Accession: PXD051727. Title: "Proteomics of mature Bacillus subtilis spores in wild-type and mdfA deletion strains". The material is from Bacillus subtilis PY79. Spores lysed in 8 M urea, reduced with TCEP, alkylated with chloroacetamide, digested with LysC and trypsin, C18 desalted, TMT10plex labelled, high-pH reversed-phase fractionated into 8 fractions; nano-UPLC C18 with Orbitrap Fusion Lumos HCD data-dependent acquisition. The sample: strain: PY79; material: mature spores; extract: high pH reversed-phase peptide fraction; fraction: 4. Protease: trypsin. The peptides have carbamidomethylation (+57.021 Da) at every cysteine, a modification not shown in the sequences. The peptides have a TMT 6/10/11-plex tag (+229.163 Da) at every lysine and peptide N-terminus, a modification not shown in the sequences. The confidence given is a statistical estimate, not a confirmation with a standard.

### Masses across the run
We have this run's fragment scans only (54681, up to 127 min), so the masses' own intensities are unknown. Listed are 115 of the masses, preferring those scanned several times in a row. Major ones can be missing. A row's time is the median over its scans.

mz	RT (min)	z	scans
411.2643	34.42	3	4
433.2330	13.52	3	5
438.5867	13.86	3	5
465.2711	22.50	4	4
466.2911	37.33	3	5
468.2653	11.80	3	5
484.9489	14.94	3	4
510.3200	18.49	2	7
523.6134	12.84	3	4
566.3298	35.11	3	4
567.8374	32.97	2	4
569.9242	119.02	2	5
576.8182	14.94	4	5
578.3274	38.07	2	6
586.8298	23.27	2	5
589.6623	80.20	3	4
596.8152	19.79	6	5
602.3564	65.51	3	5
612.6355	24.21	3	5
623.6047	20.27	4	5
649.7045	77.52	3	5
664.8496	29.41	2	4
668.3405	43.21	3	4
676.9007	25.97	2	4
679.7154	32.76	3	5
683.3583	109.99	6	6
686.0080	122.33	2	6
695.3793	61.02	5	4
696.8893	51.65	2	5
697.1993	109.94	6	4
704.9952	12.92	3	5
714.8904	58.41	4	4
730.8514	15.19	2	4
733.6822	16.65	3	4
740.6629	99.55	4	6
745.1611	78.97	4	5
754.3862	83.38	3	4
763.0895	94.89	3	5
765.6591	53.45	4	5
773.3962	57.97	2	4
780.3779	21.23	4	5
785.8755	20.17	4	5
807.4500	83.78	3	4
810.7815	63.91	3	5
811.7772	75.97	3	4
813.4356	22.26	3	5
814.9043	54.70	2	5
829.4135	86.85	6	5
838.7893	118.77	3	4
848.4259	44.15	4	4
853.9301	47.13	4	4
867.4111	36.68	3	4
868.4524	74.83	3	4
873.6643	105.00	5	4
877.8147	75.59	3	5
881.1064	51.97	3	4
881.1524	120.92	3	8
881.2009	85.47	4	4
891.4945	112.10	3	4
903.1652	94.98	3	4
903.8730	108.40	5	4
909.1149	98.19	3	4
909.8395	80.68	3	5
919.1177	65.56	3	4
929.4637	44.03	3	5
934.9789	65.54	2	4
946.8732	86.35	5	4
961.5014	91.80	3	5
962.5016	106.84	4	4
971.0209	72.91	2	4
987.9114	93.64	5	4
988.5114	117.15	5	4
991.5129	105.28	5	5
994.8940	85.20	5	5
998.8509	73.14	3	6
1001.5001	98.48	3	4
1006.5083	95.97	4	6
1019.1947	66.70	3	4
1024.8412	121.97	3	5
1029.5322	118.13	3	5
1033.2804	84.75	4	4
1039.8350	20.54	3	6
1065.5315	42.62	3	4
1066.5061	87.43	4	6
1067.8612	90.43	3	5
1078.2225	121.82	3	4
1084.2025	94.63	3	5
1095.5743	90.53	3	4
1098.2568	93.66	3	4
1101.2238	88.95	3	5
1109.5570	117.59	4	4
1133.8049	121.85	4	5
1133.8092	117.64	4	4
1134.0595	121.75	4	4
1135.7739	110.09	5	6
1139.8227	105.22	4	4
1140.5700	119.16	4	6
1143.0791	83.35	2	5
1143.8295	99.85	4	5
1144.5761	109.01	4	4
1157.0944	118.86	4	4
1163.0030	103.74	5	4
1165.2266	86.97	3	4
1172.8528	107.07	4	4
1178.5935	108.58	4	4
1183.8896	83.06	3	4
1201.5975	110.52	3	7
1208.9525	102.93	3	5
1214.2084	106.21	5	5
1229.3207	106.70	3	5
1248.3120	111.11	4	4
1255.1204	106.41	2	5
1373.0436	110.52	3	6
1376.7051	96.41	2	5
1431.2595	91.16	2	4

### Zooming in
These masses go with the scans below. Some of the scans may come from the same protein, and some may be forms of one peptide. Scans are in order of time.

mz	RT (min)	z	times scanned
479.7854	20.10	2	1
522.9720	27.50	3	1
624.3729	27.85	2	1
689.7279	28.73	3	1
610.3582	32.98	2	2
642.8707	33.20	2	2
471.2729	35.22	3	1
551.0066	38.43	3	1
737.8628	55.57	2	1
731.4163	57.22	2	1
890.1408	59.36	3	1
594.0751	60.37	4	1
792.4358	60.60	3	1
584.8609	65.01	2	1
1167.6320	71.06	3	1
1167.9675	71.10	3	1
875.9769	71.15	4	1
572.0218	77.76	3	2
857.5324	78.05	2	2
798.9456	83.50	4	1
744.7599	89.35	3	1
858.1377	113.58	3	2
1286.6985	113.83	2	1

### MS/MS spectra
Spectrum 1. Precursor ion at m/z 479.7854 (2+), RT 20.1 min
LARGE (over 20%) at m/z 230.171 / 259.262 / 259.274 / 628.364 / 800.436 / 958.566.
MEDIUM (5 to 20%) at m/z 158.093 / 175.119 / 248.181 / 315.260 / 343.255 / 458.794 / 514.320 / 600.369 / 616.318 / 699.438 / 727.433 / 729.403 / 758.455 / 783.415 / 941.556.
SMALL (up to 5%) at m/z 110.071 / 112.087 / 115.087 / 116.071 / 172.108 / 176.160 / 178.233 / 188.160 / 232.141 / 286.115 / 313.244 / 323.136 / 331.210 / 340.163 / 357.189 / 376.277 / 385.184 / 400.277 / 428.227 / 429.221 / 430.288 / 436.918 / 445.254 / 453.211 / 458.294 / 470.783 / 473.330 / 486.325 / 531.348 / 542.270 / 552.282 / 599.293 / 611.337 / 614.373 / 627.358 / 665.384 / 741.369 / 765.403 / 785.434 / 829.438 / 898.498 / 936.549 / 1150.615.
Matches:
- IGNNVGR - secure, 99%
From: Pyrimidine-nucleoside phosphorylase (pdp, P39142)
Interpreted peaks: 112.09 imm(R-NH3), 158.09 y1-NH3, 175.12 y1, 230.17 intact tag, 232.14 y2, 286.12 int. GNN, 315.26 a1, 331.21 y3, 343.26 b1, 385.18 int. GNNV, 400.28 b2, 428.23 y4-NH3, 445.25 y4, 470.78 precursor-H2O++, 486.33 a3, 514.32 b3, 542.27 y5-NH3, 599.29 y6-NH3, 600.37 a4, 611.34 b4-NH3, 616.32 y6, 628.36 b4, 699.44 a5, 727.43 b5, 958.57 precursor

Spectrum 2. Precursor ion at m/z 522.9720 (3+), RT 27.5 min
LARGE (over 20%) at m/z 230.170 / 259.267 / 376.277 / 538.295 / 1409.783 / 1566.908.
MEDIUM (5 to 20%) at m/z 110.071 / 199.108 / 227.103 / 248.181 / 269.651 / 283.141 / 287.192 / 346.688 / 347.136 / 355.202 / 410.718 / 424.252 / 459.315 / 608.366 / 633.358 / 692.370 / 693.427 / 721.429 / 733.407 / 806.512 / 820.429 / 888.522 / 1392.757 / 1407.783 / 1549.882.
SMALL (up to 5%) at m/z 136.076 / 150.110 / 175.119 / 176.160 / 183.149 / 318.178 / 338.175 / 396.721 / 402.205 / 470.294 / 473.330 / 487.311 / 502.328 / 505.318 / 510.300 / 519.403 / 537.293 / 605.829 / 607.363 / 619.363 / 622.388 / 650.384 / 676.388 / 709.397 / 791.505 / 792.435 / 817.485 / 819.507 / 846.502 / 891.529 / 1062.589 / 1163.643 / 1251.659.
Matches:
- RTYAIGGNEK - secure, 99%
From: Ribose import permease protein RbsC (rbsC, P36948)
Interpreted peaks: 136.08 imm(Y), 230.17 intact tag, 376.28 y1, 470.29 b2-NH3, 487.31 b2, 505.32 y2, 619.36 y3, 622.39 a3, 633.36 b3-NH3, 650.38 b3, 676.39 y4, 693.43 a4, 721.43 b4, 733.41 y5, 817.49 b5-NH3, 846.50 y6, 891.53 b6, 1062.59 b8, 1163.64 y9-H2O, 1566.91 precursor

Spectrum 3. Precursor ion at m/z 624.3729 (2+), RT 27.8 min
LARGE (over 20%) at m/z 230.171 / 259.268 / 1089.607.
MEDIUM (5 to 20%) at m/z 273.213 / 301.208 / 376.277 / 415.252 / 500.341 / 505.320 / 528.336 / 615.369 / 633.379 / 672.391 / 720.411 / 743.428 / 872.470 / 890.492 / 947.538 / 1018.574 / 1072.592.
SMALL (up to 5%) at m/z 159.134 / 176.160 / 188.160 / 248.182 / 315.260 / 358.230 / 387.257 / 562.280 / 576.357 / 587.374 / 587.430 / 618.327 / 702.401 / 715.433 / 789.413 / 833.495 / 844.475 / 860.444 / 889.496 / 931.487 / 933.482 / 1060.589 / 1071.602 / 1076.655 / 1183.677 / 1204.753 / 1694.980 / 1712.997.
Matches:
- AGGISGAEK - secure, 99%
From: L-Ala-D/L-Glu epimerase (ykfB, O34508)
Interpreted peaks: 230.17 intact tag, 273.21 a1, 301.21 b1, 358.23 b2, 376.28 y1, 387.26 a3, 415.25 b3, 500.34 a4, 505.32 y2, 528.34 b4, 576.36 y3, 587.37 a5, 615.37 b5, 633.38 y4, 672.39 b6, 702.40 y5-H2O, 715.43 a7, 720.41 y5, 743.43 b7, 833.50 y6, 844.48 a8, 872.47 b8, 947.54 y8

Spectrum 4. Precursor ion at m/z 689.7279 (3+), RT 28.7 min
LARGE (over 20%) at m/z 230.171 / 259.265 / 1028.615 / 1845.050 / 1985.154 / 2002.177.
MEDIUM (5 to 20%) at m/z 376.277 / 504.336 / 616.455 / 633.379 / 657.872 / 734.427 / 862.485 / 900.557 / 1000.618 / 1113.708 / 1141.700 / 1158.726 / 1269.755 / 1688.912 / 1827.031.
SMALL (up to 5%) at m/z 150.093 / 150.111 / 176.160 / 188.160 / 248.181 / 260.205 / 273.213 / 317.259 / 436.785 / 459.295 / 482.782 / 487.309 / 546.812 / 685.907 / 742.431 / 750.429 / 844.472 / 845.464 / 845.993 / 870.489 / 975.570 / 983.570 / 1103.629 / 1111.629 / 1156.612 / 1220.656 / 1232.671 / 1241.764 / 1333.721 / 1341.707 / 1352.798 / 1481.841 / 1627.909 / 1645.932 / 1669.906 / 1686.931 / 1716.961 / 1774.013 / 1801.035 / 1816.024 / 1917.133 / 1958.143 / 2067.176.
Matches:
- M[Oxidation]KTEQLQTEQK - probable, 90%
From: Ribose import permease protein RbsC (rbsC, P36948)
Interpreted peaks: 230.17 intact tag, 376.28 y1, 482.78 b4++, 487.31 y2-NH3, 504.34 y2, 546.81 b5++, 633.38 y3, 734.43 y4, 844.47 y5-H2O, 845.46 y5-NH3, 845.99 y10++, 862.49 y5, 900.56 b4-CH4SO, 975.57 y6, 1028.62 b5-CH4SO, 1103.63 y7, 1141.70 b6-CH4SO, 1232.67 y8, 1269.76 b7-CH4SO, 1333.72 y9, 1627.91 b10-CH4SO, 2067.18 precursor

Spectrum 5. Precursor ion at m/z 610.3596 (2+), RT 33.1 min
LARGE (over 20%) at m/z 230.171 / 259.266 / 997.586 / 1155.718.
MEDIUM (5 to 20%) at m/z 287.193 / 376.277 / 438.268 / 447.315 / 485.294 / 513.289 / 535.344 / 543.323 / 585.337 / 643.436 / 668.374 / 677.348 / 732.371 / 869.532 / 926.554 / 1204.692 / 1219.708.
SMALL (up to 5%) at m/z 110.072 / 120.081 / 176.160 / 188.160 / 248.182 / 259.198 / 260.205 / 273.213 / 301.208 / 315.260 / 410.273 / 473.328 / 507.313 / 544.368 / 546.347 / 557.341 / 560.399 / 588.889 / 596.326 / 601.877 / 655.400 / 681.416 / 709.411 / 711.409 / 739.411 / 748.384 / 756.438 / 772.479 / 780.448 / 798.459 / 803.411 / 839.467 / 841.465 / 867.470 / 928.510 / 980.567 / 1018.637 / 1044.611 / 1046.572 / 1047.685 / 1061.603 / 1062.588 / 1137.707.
Matches:
- GPEM[Oxidation]LAK - probable, 90%
From: Pyrophosphatase PpaX (ppaX, Q9JMQ2)
Interpreted peaks: 230.17 intact tag, 259.20 a1, 287.19 b1, 376.28 y1, 447.32 y2, 485.29 a3, 513.29 b3, 560.40 y3, 596.33 b4-CH4SO, 643.44 y4-CH4SO, 709.41 b5-CH4SO, 772.48 y5-CH4SO, 780.45 b6-CH4SO, 869.53 y6-CH4SO

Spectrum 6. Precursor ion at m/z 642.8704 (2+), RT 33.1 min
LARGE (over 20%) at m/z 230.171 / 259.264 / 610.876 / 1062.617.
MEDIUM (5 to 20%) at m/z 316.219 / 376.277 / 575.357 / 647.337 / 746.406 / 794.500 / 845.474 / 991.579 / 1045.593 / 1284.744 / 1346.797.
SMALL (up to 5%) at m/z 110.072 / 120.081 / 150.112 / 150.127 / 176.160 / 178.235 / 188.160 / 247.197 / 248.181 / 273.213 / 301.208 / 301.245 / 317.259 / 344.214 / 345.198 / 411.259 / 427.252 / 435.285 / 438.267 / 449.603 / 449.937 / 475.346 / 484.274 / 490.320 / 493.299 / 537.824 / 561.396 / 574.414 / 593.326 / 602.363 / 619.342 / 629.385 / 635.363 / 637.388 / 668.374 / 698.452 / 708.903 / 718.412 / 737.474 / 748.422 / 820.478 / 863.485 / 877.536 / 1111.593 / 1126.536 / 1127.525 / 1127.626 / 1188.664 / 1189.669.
Matches:
- NM[Oxidation]GYVVK - probable, 90%
From: 8-amino-7-oxononanoate synthase 2 (bioF, P53556)
Interpreted peaks: 230.17 intact tag, 316.22 a1, 344.21 b1, 376.28 y1, 427.25 b2-CH4SO, 475.35 y2, 484.27 b3-CH4SO, 574.41 y3, 610.88 precursor-CH4SO++, 647.34 b4-CH4SO, 737.47 y4, 746.41 b5-CH4SO, 794.50 y5, 845.47 b6-CH4SO, 877.54 y6-CH4SO, 1284.74 precursor

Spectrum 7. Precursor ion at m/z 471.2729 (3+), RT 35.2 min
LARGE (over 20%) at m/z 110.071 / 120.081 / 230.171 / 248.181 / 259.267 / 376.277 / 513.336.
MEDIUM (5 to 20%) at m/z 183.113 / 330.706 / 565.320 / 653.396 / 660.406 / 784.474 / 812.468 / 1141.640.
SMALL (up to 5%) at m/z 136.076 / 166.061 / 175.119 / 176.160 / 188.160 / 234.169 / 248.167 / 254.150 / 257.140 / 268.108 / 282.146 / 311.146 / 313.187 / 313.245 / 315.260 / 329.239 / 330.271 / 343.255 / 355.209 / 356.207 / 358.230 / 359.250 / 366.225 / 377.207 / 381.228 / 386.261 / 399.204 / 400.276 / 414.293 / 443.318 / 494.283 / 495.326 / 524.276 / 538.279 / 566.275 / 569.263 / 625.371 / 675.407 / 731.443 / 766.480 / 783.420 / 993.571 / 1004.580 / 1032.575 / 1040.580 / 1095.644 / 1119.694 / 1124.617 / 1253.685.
Matches: unknown

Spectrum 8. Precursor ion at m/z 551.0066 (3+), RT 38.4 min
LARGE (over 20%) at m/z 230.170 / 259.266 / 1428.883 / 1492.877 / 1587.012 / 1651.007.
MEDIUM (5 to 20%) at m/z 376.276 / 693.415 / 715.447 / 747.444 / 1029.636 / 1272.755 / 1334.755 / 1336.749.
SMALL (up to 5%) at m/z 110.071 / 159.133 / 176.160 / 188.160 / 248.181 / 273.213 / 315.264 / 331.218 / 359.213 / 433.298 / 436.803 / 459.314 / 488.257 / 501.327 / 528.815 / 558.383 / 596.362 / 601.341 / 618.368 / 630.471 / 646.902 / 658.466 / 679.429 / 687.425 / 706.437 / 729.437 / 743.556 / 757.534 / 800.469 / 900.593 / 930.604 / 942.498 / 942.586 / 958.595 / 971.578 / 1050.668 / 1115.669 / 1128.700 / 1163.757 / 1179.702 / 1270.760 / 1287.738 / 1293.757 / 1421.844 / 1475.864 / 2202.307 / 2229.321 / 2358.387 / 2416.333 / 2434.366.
Matches:
- AKLEEVM[Oxidation]K - probable, 90%
From: Pyrimidine-nucleoside phosphorylase (pdp, P39142)
Interpreted peaks: 230.17 intact tag, 273.21 a1, 376.28 y1, 459.31 y2-CH4SO, 558.38 y3-CH4SO, 630.47 a2, 658.47 b2, 687.43 y4-CH4SO, 743.56 a3, 900.59 b4, 1029.64 b5, 1128.70 b6, 1651.01 precursor

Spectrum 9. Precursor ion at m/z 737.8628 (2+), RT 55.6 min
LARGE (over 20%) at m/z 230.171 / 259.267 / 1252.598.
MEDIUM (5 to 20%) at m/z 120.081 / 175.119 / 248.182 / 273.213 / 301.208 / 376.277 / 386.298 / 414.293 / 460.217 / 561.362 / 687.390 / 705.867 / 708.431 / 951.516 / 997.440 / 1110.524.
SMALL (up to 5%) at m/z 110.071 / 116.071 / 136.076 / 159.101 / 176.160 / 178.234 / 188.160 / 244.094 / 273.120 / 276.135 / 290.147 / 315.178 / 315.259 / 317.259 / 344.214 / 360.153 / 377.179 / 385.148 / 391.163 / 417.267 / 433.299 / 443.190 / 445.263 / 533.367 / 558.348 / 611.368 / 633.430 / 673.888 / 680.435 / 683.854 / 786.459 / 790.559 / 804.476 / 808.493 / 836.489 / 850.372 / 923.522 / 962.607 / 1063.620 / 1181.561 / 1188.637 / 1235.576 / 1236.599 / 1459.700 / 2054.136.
Matches:
- AIFFQDM[Oxidation]SDR - secure, 99%
From: Pyrimidine-nucleoside phosphorylase (pdp, P39142)
Interpreted peaks: 120.08 imm(F), 175.12 y1, 230.17 intact tag, 273.12 y2-NH3, 273.21 a1, 290.15 y2, 301.21 b1, 360.15 y3-NH3, 377.18 y3, 386.30 a2, 391.16 int. FQD, 414.29 b2, 460.22 y4-CH4SO, 533.37 a3, 561.36 b3, 680.44 a4, 705.87 precursor-CH4SO++, 708.43 b4, 808.49 a5, 836.49 b5, 850.37 y7-CH4SO, 923.52 a6, 951.52 b6, 997.44 y8-CH4SO, 1110.52 y9-CH4SO

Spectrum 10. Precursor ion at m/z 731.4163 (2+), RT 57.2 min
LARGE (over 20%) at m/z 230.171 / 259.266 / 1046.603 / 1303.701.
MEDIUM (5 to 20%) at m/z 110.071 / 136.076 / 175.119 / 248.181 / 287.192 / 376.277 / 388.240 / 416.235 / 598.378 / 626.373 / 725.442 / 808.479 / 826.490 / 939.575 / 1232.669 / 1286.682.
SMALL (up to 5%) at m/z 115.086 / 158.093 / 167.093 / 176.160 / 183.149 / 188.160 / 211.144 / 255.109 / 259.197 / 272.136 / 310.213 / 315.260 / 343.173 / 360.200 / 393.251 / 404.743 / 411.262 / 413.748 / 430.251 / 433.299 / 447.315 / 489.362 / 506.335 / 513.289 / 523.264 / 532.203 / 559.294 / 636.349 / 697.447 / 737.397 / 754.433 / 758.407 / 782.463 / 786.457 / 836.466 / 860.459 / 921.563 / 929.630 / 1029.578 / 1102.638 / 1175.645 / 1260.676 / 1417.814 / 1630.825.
Matches:
- GEPLVTLYANR - secure, 99%
From: Pyrimidine-nucleoside phosphorylase (pdp, P39142)
Interpreted peaks: 136.08 imm(Y), 158.09 y1-NH3, 175.12 y1, 230.17 intact tag, 259.20 a1, 272.14 y2-NH3, 287.19 b1, 310.21 int. PLV, 343.17 y3-NH3, 360.20 y3, 388.24 a2, 411.26 int. PLVT, 416.24 b2, 513.29 b3, 523.26 y4, 598.38 a4, 626.37 b4, 636.35 y5, 697.45 a5, 725.44 b5, 737.40 y6, 808.48 b6-H2O, 826.49 b6, 836.47 y7, 921.56 b7-H2O, 939.58 b7, 1029.58 y9-NH3, 1046.60 y9, 1102.64 b8, 1175.65 y10

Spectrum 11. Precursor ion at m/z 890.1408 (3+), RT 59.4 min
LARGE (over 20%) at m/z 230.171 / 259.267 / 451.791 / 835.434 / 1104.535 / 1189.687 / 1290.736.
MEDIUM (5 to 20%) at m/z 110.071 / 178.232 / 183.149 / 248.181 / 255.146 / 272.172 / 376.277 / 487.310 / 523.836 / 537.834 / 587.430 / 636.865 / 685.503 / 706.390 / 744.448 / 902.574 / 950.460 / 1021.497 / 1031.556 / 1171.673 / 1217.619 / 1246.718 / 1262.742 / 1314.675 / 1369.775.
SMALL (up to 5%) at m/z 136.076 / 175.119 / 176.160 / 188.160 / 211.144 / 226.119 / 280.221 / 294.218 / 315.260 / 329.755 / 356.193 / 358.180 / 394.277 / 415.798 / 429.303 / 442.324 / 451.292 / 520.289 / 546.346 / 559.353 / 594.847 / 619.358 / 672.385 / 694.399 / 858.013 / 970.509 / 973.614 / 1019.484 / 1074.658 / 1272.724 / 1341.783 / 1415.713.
Matches:
- KVTDATDTPIM[Oxidation]ADESVFTPR - probable, 90%
From: L-Ala-D/L-Glu epimerase (ykfB, O34508)
Interpreted peaks: 175.12 y1, 183.15 int. PI-CO, 211.14 int. PI, 230.17 intact tag, 255.15 y2-NH3, 272.17 y2, 294.22 b1++, 356.19 y3-NH3, 358.18 int. PIM[Oxidation], 394.28 b3++, 451.79 b4++, 487.31 b5++, 520.29 y4, 537.83 b6++, 587.43 b1, 619.36 y5, 636.87 b8-H2O++, 694.40 b9++, 706.39 y6, 835.43 y7, 902.57 b4, 950.46 y8, 973.61 b5, 1021.50 y9, 1074.66 b6, 1104.54 y10-CH4SO, 1171.67 b7-H2O, 1189.69 b7, 1217.62 y11-CH4SO, 1262.74 a8, 1272.72 b8-H2O, 1290.74 b8, 1314.68 y12-CH4SO, 1369.78 b9-H2O, 1415.71 y13-CH4SO

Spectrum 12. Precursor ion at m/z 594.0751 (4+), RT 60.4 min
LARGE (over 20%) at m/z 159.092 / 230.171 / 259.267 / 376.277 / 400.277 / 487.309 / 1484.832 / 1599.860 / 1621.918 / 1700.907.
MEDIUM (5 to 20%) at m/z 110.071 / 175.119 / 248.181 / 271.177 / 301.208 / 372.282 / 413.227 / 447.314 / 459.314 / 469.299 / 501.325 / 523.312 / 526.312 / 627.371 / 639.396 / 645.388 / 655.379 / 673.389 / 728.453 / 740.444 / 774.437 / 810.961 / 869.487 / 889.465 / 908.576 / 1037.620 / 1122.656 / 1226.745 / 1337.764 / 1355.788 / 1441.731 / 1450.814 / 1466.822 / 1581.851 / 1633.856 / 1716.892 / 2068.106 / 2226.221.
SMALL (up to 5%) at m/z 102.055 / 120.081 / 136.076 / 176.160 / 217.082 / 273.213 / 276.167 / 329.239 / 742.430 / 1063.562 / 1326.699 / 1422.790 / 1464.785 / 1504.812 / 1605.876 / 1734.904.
Matches:
- AVSWTDEEKETLLHTR - secure, 99%
From: Uncharacterized protein YsmA (ysmA, P11469)
Interpreted peaks: 102.06 imm(E), 110.07 imm(H), 159.09 imm(W), 175.12 y1, 217.08 int. TD, 230.17 intact tag, 273.21 a1, 276.17 y2, 301.21 b1, 372.28 a2, 400.28 b2, 413.23 y3, 459.31 a3, 469.30 b3-H2O, 487.31 b3, 526.31 y4, 639.40 y5, 655.38 b4-H2O, 673.39 b4, 740.44 y6, 774.44 b5, 869.49 y7, 889.47 b6, 1226.75 y8, 1355.79 y9, 1466.82 y10-H2O, 1484.83 y10, 1504.81 b9, 1581.85 y11-H2O, 1599.86 y11, 1633.86 b10, 1700.91 y12, 1716.89 b11-H2O, 1734.90 b11

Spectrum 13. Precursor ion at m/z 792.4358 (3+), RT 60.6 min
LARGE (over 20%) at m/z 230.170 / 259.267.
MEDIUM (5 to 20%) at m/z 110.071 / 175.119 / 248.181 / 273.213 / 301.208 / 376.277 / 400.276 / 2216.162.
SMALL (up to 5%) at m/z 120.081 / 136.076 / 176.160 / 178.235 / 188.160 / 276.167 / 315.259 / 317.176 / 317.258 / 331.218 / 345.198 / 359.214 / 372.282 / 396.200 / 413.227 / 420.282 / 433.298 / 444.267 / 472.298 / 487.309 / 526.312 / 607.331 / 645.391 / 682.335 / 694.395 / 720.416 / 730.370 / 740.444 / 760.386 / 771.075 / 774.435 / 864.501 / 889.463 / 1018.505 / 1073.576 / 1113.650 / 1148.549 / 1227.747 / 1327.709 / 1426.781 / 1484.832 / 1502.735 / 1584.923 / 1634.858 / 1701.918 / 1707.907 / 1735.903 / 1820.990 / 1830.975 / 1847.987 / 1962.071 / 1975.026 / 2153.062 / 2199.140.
Matches:
- AVSWTDEEKETLLHTR isolated at M+2 - secure, 99%
From: Uncharacterized protein YsmA (ysmA, P11469)
Interpreted peaks: 110.07 imm(H), 175.12 y1, 230.17 intact tag, 273.21 a1, 276.17 y2, 301.21 b1, 372.28 a2, 396.20 y3-NH3, 400.28 b2, 413.23 y3, 487.31 b3, 526.31 y4, 740.44 y6, 774.44 b5, 889.46 b6, 1018.51 b7, 1484.83 y10, 1847.99 b12

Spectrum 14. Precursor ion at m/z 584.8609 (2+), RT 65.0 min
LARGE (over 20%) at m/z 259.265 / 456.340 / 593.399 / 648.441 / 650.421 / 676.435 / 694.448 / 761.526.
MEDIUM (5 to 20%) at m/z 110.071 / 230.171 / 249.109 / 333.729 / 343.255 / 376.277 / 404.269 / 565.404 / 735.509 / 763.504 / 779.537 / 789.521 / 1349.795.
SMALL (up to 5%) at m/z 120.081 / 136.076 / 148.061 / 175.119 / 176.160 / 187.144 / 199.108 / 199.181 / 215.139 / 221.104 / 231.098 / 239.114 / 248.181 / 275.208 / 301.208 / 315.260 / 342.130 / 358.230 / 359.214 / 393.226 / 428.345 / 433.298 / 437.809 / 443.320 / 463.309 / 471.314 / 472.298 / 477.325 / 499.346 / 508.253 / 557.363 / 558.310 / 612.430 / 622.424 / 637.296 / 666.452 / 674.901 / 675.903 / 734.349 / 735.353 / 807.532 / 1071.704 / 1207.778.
Matches:
- LIHTLITE - secure, 99%
From: Pyrimidine-nucleoside phosphorylase (pdp, P39142)
Interpreted peaks: 110.07 imm(H), 148.06 y1, 187.14 int. TL-CO, 215.14 int. TL, 221.10 int. HT-H2O, 230.17 intact tag, 231.10 y2-H2O, 239.11 int. HT, 249.11 y2, 315.26 a1, 343.26 b1, 404.27 b5++, 428.35 a2, 456.34 b2, 558.31 y5-H2O, 565.40 a3, 593.40 b3, 666.45 a4, 676.44 b4-H2O, 694.45 b4, 779.54 a5, 789.52 b5-H2O, 807.53 b5

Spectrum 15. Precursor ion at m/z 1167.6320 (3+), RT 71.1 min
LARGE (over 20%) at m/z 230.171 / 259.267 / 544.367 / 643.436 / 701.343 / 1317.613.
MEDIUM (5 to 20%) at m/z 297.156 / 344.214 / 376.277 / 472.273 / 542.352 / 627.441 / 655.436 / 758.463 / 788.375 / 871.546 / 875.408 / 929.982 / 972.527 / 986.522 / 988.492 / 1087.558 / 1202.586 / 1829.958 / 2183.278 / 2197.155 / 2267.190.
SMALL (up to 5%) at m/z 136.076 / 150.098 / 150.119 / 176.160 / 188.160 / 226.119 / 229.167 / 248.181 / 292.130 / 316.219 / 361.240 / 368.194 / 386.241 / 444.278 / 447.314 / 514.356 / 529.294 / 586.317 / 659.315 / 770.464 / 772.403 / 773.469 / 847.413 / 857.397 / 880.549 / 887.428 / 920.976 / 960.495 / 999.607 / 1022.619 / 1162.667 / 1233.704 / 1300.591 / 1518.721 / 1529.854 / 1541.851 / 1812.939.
Matches:
- NQGGDSSIVDDPSKLPQAAYQIDVPAK - secure, 99%
From: Pyrimidine-nucleoside phosphorylase (pdp, P39142)
Interpreted peaks: 136.08 imm(Y), 226.12 int. PQ, 230.17 intact tag, 292.13 int. YQ, 297.16 int. PQA, 316.22 a1, 344.21 b1, 368.19 int. PQAA, 376.28 y1, 444.28 a2, 447.31 y2, 472.27 b2, 529.29 b3, 542.35 int. PSK, 544.37 y3, 586.32 b4, 643.44 y4, 655.44 int. PSKL, 659.32 int. PQAAYQ, 701.34 b5, 758.46 y5, 788.38 b6, 847.41 a7, 857.40 b7-H2O, 871.55 y6, 875.41 b7, 880.55 int. PSKLPQ, 920.98 b14-H2O++, 929.98 b14++, 960.50 a8, 986.52 b15++, 988.49 b8, 999.61 y7, 1087.56 b9, 1162.67 y8, 1202.59 b10, 1233.70 y9, 1300.59 b11-NH3, 1317.61 b11, 1529.85 y12, 2197.16 b17

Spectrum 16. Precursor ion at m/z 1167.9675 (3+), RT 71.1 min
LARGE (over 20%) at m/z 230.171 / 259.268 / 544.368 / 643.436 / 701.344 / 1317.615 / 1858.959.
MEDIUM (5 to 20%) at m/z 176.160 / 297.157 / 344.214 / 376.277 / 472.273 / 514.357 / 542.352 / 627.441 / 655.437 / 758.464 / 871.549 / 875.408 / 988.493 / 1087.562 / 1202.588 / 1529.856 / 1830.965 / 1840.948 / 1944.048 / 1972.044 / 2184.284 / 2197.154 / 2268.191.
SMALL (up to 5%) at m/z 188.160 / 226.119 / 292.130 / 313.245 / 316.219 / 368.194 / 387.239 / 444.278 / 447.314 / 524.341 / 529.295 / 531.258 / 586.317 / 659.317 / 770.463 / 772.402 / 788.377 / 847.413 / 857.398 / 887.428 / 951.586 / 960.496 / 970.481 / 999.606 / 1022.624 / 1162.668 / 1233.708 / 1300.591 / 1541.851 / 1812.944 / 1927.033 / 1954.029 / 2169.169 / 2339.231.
Matches:
- NQGGDSSIVDDPSKLPQAAYQIDVPAK isolated at M+1 - secure, 99%
From: Pyrimidine-nucleoside phosphorylase (pdp, P39142)
Interpreted peaks: 226.12 int. PQ, 230.17 intact tag, 292.13 int. YQ, 297.16 int. PQA, 316.22 a1, 344.21 b1, 368.19 int. PQAA, 376.28 y1, 444.28 a2, 447.31 y2, 472.27 b2, 524.34 int. PSK-H2O, 529.30 b3, 531.26 int. PQAAY, 542.35 int. PSK, 544.37 y3, 586.32 b4, 643.44 y4, 655.44 int. PSKL, 659.32 int. PQAAYQ, 701.34 b5, 758.46 y5, 788.38 b6, 847.41 a7, 857.40 b7-H2O, 871.55 y6, 875.41 b7, 960.50 a8, 970.48 b8-H2O, 988.49 b8, 999.61 y7, 1087.56 b9, 1162.67 y8, 1202.59 b10, 1233.71 y9, 1300.59 b11-NH3, 1317.62 b11, 1529.86 y12, 1830.97 a14, 1840.95 b14-H2O, 1858.96 b14, 1944.05 a15, 1954.03 b15-H2O, 1972.04 b15, 2169.17 a17, 2184.28 y16, 2197.15 b17, 2268.19 b18, 2339.23 b19

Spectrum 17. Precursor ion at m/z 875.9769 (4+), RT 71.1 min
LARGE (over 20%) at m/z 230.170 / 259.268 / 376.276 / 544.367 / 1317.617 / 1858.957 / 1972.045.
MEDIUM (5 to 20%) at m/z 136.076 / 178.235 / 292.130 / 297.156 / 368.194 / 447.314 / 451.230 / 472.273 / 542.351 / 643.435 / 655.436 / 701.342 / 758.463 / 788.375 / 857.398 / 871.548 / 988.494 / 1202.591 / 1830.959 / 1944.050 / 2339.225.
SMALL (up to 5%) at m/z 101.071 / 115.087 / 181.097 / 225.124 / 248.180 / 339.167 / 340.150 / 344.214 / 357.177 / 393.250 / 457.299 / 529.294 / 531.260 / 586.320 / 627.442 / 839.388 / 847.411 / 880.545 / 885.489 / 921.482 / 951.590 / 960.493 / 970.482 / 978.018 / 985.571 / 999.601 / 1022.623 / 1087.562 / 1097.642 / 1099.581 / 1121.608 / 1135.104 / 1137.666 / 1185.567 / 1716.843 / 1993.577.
The same neutral mass as scan 15, in a different charge state and at about the same time. The peaks in common include that scan's b11, y1, y2, y3, y4, y5, y6 and y7.
Matches:
- NQGGDSSIVDDPSKLPQAAYQIDVPAK - secure, 99%
From: Pyrimidine-nucleoside phosphorylase (pdp, P39142)
Interpreted peaks: 101.07 imm(Q), 136.08 imm(Y), 230.17 intact tag, 292.13 int. YQ, 297.16 int. PQA, 344.21 b1, 357.18 int. QID, 368.19 int. PQAA, 376.28 y1, 447.31 y2, 472.27 b2, 529.29 b3, 531.26 int. PQAAY, 542.35 int. PSK, 544.37 y3, 586.32 b4, 643.44 y4, 655.44 int. PSKL, 701.34 b5, 758.46 y5, 788.38 b6, 857.40 b7-H2O, 871.55 y6, 880.55 int. PSKLPQ, 960.49 a8, 970.48 b8-H2O, 978.02 b15-NH3++, 988.49 b8, 999.60 y7, 1087.56 b9, 1185.57 b10-NH3, 1202.59 b10, 1317.62 b11, 1830.96 a14, 1858.96 b14, 1944.05 a15, 1972.05 b15, 2339.23 b19

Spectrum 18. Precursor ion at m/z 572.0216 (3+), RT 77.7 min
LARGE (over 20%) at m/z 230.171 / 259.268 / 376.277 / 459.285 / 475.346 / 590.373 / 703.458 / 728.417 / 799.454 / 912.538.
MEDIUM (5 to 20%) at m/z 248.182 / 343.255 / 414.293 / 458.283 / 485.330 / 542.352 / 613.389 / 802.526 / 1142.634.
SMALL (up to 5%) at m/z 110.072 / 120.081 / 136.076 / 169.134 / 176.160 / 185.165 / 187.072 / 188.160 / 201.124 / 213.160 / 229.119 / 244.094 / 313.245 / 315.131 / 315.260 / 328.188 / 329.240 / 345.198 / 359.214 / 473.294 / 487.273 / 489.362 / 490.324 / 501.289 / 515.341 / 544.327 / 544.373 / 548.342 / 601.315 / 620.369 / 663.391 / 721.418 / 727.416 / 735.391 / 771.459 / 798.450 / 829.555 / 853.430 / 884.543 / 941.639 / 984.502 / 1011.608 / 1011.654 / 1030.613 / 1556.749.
Matches:
- IAAGADAIVLDVK - secure, 99%
From: Pyrimidine-nucleoside phosphorylase (pdp, P39142)
Interpreted peaks: 185.17 int. IV-CO, 187.07 int. AD, 201.12 int. LD-CO, 213.16 int. IV, 229.12 int. LD, 230.17 intact tag, 244.09 int. GAD, 315.13 int. AGAD, 315.26 a1, 328.19 int. VLD, 343.26 b1, 376.28 y1, 414.29 b2, 475.35 y2, 485.33 b3, 542.35 b4, 590.37 y3, 613.39 b5, 703.46 y4, 728.42 b6, 771.46 a7, 799.45 b7, 802.53 y5, 884.54 a8, 912.54 b8, 1011.61 b9

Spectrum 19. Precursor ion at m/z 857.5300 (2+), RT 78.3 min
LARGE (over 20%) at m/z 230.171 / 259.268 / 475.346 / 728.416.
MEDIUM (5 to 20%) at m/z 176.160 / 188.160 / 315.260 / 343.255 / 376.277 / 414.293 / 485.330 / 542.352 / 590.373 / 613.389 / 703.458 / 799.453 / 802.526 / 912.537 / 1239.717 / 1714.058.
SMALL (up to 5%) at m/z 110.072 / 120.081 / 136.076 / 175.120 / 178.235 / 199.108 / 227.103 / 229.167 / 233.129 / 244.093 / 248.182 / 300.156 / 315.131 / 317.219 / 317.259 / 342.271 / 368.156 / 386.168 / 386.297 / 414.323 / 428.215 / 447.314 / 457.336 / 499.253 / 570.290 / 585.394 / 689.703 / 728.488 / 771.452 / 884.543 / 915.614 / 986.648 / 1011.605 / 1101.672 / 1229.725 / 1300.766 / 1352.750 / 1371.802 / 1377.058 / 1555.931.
The same neutral mass as scan 18, in a different charge state. Shared peaks include that scan's b7, b8, b9, y1, y2, y3, y4 and y5.
Matches:
- IAAGADAIVLDVK - secure, 99%
From: Pyrimidine-nucleoside phosphorylase (pdp, P39142)
Interpreted peaks: 230.17 intact tag, 244.09 int. GAD, 300.16 int. DAI, 315.13 int. AGAD, 315.26 a1, 343.26 b1, 376.28 y1, 386.30 a2, 414.29 b2, 457.34 a3, 475.35 y2, 485.33 b3, 542.35 b4, 585.39 a5, 590.37 y3, 613.39 b5, 703.46 y4, 728.42 b6, 799.45 b7, 802.53 y5, 884.54 a8, 912.54 b8, 915.61 y6, 986.65 y7, 1011.61 b9, 1101.67 y8, 1229.73 y10, 1239.72 b11, 1300.77 y11, 1371.80 y12, 1714.06 precursor

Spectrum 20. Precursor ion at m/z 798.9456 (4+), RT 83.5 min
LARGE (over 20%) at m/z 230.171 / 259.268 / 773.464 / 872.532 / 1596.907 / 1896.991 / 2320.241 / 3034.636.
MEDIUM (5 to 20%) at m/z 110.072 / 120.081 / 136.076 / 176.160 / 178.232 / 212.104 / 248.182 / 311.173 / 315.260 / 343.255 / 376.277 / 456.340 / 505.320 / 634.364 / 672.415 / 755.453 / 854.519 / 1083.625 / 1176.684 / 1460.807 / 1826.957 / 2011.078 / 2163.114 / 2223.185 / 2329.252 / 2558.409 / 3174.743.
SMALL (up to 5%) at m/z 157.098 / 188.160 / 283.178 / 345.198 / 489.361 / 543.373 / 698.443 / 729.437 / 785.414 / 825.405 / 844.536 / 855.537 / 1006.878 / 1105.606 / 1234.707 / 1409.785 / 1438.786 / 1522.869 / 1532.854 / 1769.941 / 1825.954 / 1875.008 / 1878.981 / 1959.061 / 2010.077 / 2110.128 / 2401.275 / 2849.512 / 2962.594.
Matches:
- LASVMQGSTDTTLYVLTVYFGAVGIK - outside chance, 35%
From: Spore maturation protein B (spmB, P35158), if the peptide is right
Interpreted peaks: 120.08 imm(F), 136.08 imm(Y), 230.17 intact tag, 315.26 a1, 343.26 b1, 376.28 y1, 489.36 y2, 2011.08 b17, 2110.13 b18

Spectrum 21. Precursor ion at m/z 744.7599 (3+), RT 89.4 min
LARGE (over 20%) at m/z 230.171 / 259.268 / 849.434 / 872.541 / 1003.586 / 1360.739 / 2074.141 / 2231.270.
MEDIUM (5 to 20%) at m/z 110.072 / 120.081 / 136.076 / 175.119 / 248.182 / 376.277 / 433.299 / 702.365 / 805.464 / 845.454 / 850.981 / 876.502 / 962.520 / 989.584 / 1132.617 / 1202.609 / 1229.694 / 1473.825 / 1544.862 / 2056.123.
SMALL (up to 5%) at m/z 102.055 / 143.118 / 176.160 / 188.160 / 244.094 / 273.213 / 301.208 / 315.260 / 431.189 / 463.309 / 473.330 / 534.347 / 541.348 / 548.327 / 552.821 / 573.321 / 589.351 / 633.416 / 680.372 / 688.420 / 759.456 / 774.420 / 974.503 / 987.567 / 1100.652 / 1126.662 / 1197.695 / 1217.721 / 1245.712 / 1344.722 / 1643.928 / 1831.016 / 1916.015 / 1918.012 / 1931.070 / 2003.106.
Matches:
- ATKEDEIDLAVGIMLR - secure, 99%
From: Pyrimidine-nucleoside phosphorylase (pdp, P39142)
Interpreted peaks: 102.06 imm(E), 175.12 y1, 230.17 intact tag, 273.21 a1, 301.21 b1, 589.35 y5, 688.42 y6, 759.46 y7, 850.98 b12++, 872.54 y8, 987.57 y9, 1003.59 b5, 1100.65 y10, 1217.72 a7, 1229.69 y11, 1245.71 b7, 1344.72 y12, 1360.74 b8, 1473.83 b9, 1544.86 b10, 1643.93 b11, 1831.02 y14

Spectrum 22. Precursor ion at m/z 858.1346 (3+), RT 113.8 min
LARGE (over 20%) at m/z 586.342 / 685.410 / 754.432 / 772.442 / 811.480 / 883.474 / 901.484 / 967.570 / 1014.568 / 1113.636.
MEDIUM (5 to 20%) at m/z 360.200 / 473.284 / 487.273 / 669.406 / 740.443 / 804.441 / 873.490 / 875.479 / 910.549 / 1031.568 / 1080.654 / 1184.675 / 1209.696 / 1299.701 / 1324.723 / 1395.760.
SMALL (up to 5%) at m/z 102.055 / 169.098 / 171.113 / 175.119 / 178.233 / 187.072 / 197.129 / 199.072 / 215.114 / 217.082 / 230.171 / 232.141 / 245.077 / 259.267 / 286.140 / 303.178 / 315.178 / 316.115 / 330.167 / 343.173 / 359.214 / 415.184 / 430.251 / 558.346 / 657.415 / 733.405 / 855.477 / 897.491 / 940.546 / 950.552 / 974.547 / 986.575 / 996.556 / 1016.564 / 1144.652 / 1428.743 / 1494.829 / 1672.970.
Matches:
- EAGVVSEIVADEIGVAAM[Oxidation]LLGAGR - secure, 99%
From: Pyrimidine-nucleoside phosphorylase (pdp, P39142)
Interpreted peaks: 102.06 imm(E), 171.11 int. VA, 175.12 y1, 187.07 int. AD, 199.07 int. SE-H2O, 215.11 y2-NH3, 217.08 int. SE, 230.17 intact tag, 232.14 y2, 245.08 int. DE, 286.14 int. VAD, 303.18 y3, 316.12 int. ADE, 330.17 int. SEI, 343.17 y4-NH3, 359.21 b1, 360.20 y4, 415.18 int. VADE, 430.25 b2, 473.28 y5, 487.27 b3, 558.35 a4, 586.34 b4, 657.42 a5, 669.41 y7-CH4SO, 685.41 b5, 733.41 y7, 740.44 y8-CH4SO, 754.43 b6-H2O, 772.44 b6, 804.44 y8, 811.48 y9-CH4SO, 873.49 a7, 875.48 y9, 883.47 b7-H2O, 901.48 b7, 910.55 y10-CH4SO, 967.57 y11-CH4SO, 974.55 y10, 986.58 a8, 996.56 b8-H2O, 1014.57 b8, 1031.57 y11, 1080.65 y12-CH4SO, 1113.64 b9, 1144.65 y12, 1184.68 b10, 1209.70 y13-CH4SO, 1299.70 b11, 1324.72 y14-CH4SO, 1395.76 y15-CH4SO, 1428.74 b12, 1494.83 y16-CH4SO

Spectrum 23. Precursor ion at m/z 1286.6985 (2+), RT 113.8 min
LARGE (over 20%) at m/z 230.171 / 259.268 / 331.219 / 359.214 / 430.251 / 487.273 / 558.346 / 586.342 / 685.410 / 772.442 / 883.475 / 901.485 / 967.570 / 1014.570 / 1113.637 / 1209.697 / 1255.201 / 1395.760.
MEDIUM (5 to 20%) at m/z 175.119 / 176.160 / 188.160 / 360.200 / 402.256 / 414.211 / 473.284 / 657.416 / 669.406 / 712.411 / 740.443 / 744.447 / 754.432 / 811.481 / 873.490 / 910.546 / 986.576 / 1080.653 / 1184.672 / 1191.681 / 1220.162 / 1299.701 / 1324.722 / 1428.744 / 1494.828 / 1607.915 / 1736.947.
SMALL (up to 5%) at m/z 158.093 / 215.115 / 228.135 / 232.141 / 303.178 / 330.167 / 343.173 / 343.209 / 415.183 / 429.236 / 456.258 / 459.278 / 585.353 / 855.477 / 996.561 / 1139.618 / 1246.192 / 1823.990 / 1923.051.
The same neutral mass as scan 22, at another charge and at about the same time. Recurring here: that scan's b10, b11, b12, y1, y2, y3, y4 and y5.
Matches:
- EAGVVSEIVADEIGVAAM[Oxidation]LLGAGR - secure, 99%
From: Pyrimidine-nucleoside phosphorylase (pdp, P39142)
Interpreted peaks: 158.09 y1-NH3, 175.12 y1, 215.12 y2-NH3, 228.14 int. AGV, 230.17 intact tag, 232.14 y2, 303.18 y3, 330.17 int. SEI, 331.22 a1, 343.17 y4-NH3, 359.21 b1, 360.20 y4, 402.26 a2, 415.18 int. VADE, 429.24 int. VSEI, 430.25 b2, 456.26 y5-NH3, 459.28 a3, 473.28 y5, 487.27 b3, 558.35 a4, 586.34 b4, 657.42 a5, 669.41 y7-CH4SO, 685.41 b5, 740.44 y8-CH4SO, 744.45 a6, 754.43 b6-H2O, 772.44 b6, 811.48 y9-CH4SO, 873.49 a7, 883.48 b7-H2O, 901.49 b7, 910.55 y10-CH4SO, 967.57 y11-CH4SO, 986.58 a8, 996.56 b8-H2O, 1014.57 b8, 1080.65 y12-CH4SO, 1113.64 b9, 1184.67 b10, 1209.70 y13-CH4SO, 1299.70 b11, 1324.72 y14-CH4SO, 1395.76 y15-CH4SO, 1428.74 b12, 1494.83 y16-CH4SO, 1607.92 y17-CH4SO, 1736.95 y18-CH4SO, 1823.99 y19-CH4SO, 1923.05 y20-CH4SO

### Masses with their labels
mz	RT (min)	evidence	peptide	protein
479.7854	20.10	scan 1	IGNNVGR	pdp
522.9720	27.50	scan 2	RTYAIGGNEK	rbsC
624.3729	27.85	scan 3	AGGISGAEK	ykfB
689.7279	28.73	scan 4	M[Oxidation]KTEQLQTEQK	rbsC
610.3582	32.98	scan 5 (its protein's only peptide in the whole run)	GPEM[Oxidation]LAK	ppaX (rests on one peptide)
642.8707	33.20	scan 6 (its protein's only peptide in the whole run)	NM[Oxidation]GYVVK	bioF (rests on one peptide)
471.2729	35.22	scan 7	unlabelled	-
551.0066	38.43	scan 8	AKLEEVM[Oxidation]K	pdp
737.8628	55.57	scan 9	AIFFQDM[Oxidation]SDR	pdp
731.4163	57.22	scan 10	GEPLVTLYANR	pdp
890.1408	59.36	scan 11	KVTDATDTPIM[Oxidation]ADESVFTPR	ykfB
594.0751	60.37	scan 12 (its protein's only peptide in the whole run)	AVSWTDEEKETLLHTR	ysmA (rests on one peptide)
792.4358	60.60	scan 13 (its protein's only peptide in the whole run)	AVSWTDEEKETLLHTR isolated at M+2	ysmA (rests on one peptide)
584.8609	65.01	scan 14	LIHTLITE	pdp
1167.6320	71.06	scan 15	NQGGDSSIVDDPSKLPQAAYQIDVPAK	pdp
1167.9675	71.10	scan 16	NQGGDSSIVDDPSKLPQAAYQIDVPAK isolated at M+1	pdp
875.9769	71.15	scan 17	NQGGDSSIVDDPSKLPQAAYQIDVPAK	pdp
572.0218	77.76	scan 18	IAAGADAIVLDVK	pdp
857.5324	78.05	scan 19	IAAGADAIVLDVK	pdp
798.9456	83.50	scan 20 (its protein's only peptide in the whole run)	LASVMQGSTDTTLYVLTVYFGAVGIK (only a guess)	spmB, if the peptide is right (rests on one peptide)
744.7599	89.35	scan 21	ATKEDEIDLAVGIMLR	pdp
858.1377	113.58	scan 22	EAGVVSEIVADEIGVAAM[Oxidation]LLGAGR	pdp
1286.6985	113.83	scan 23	EAGVVSEIVADEIGVAAM[Oxidation]LLGAGR	pdp

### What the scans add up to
- Scans 1, 8, 9, 10, 14, 15, 16, 17, 18, 19, 21, 22 and 23: 9 peptides of Pyrimidine-nucleoside phosphorylase (pdp, P39142). These scans cover residues 44-53, 189-201, 224-230, 294-301, 315-381, 391-401 and 426-433 of its 433 residues.
- Scans 2 and 4: 2 peptides of Ribose import permease protein RbsC (rbsC, P36948). These scans cover residues 1-11 and 198-207 of its 322 residues.
- Scans 3 and 11: 2 peptides of L-Ala-D/L-Glu epimerase (ykfB, O34508). These scans cover residues 232-251 and 272-280 of its 366 residues.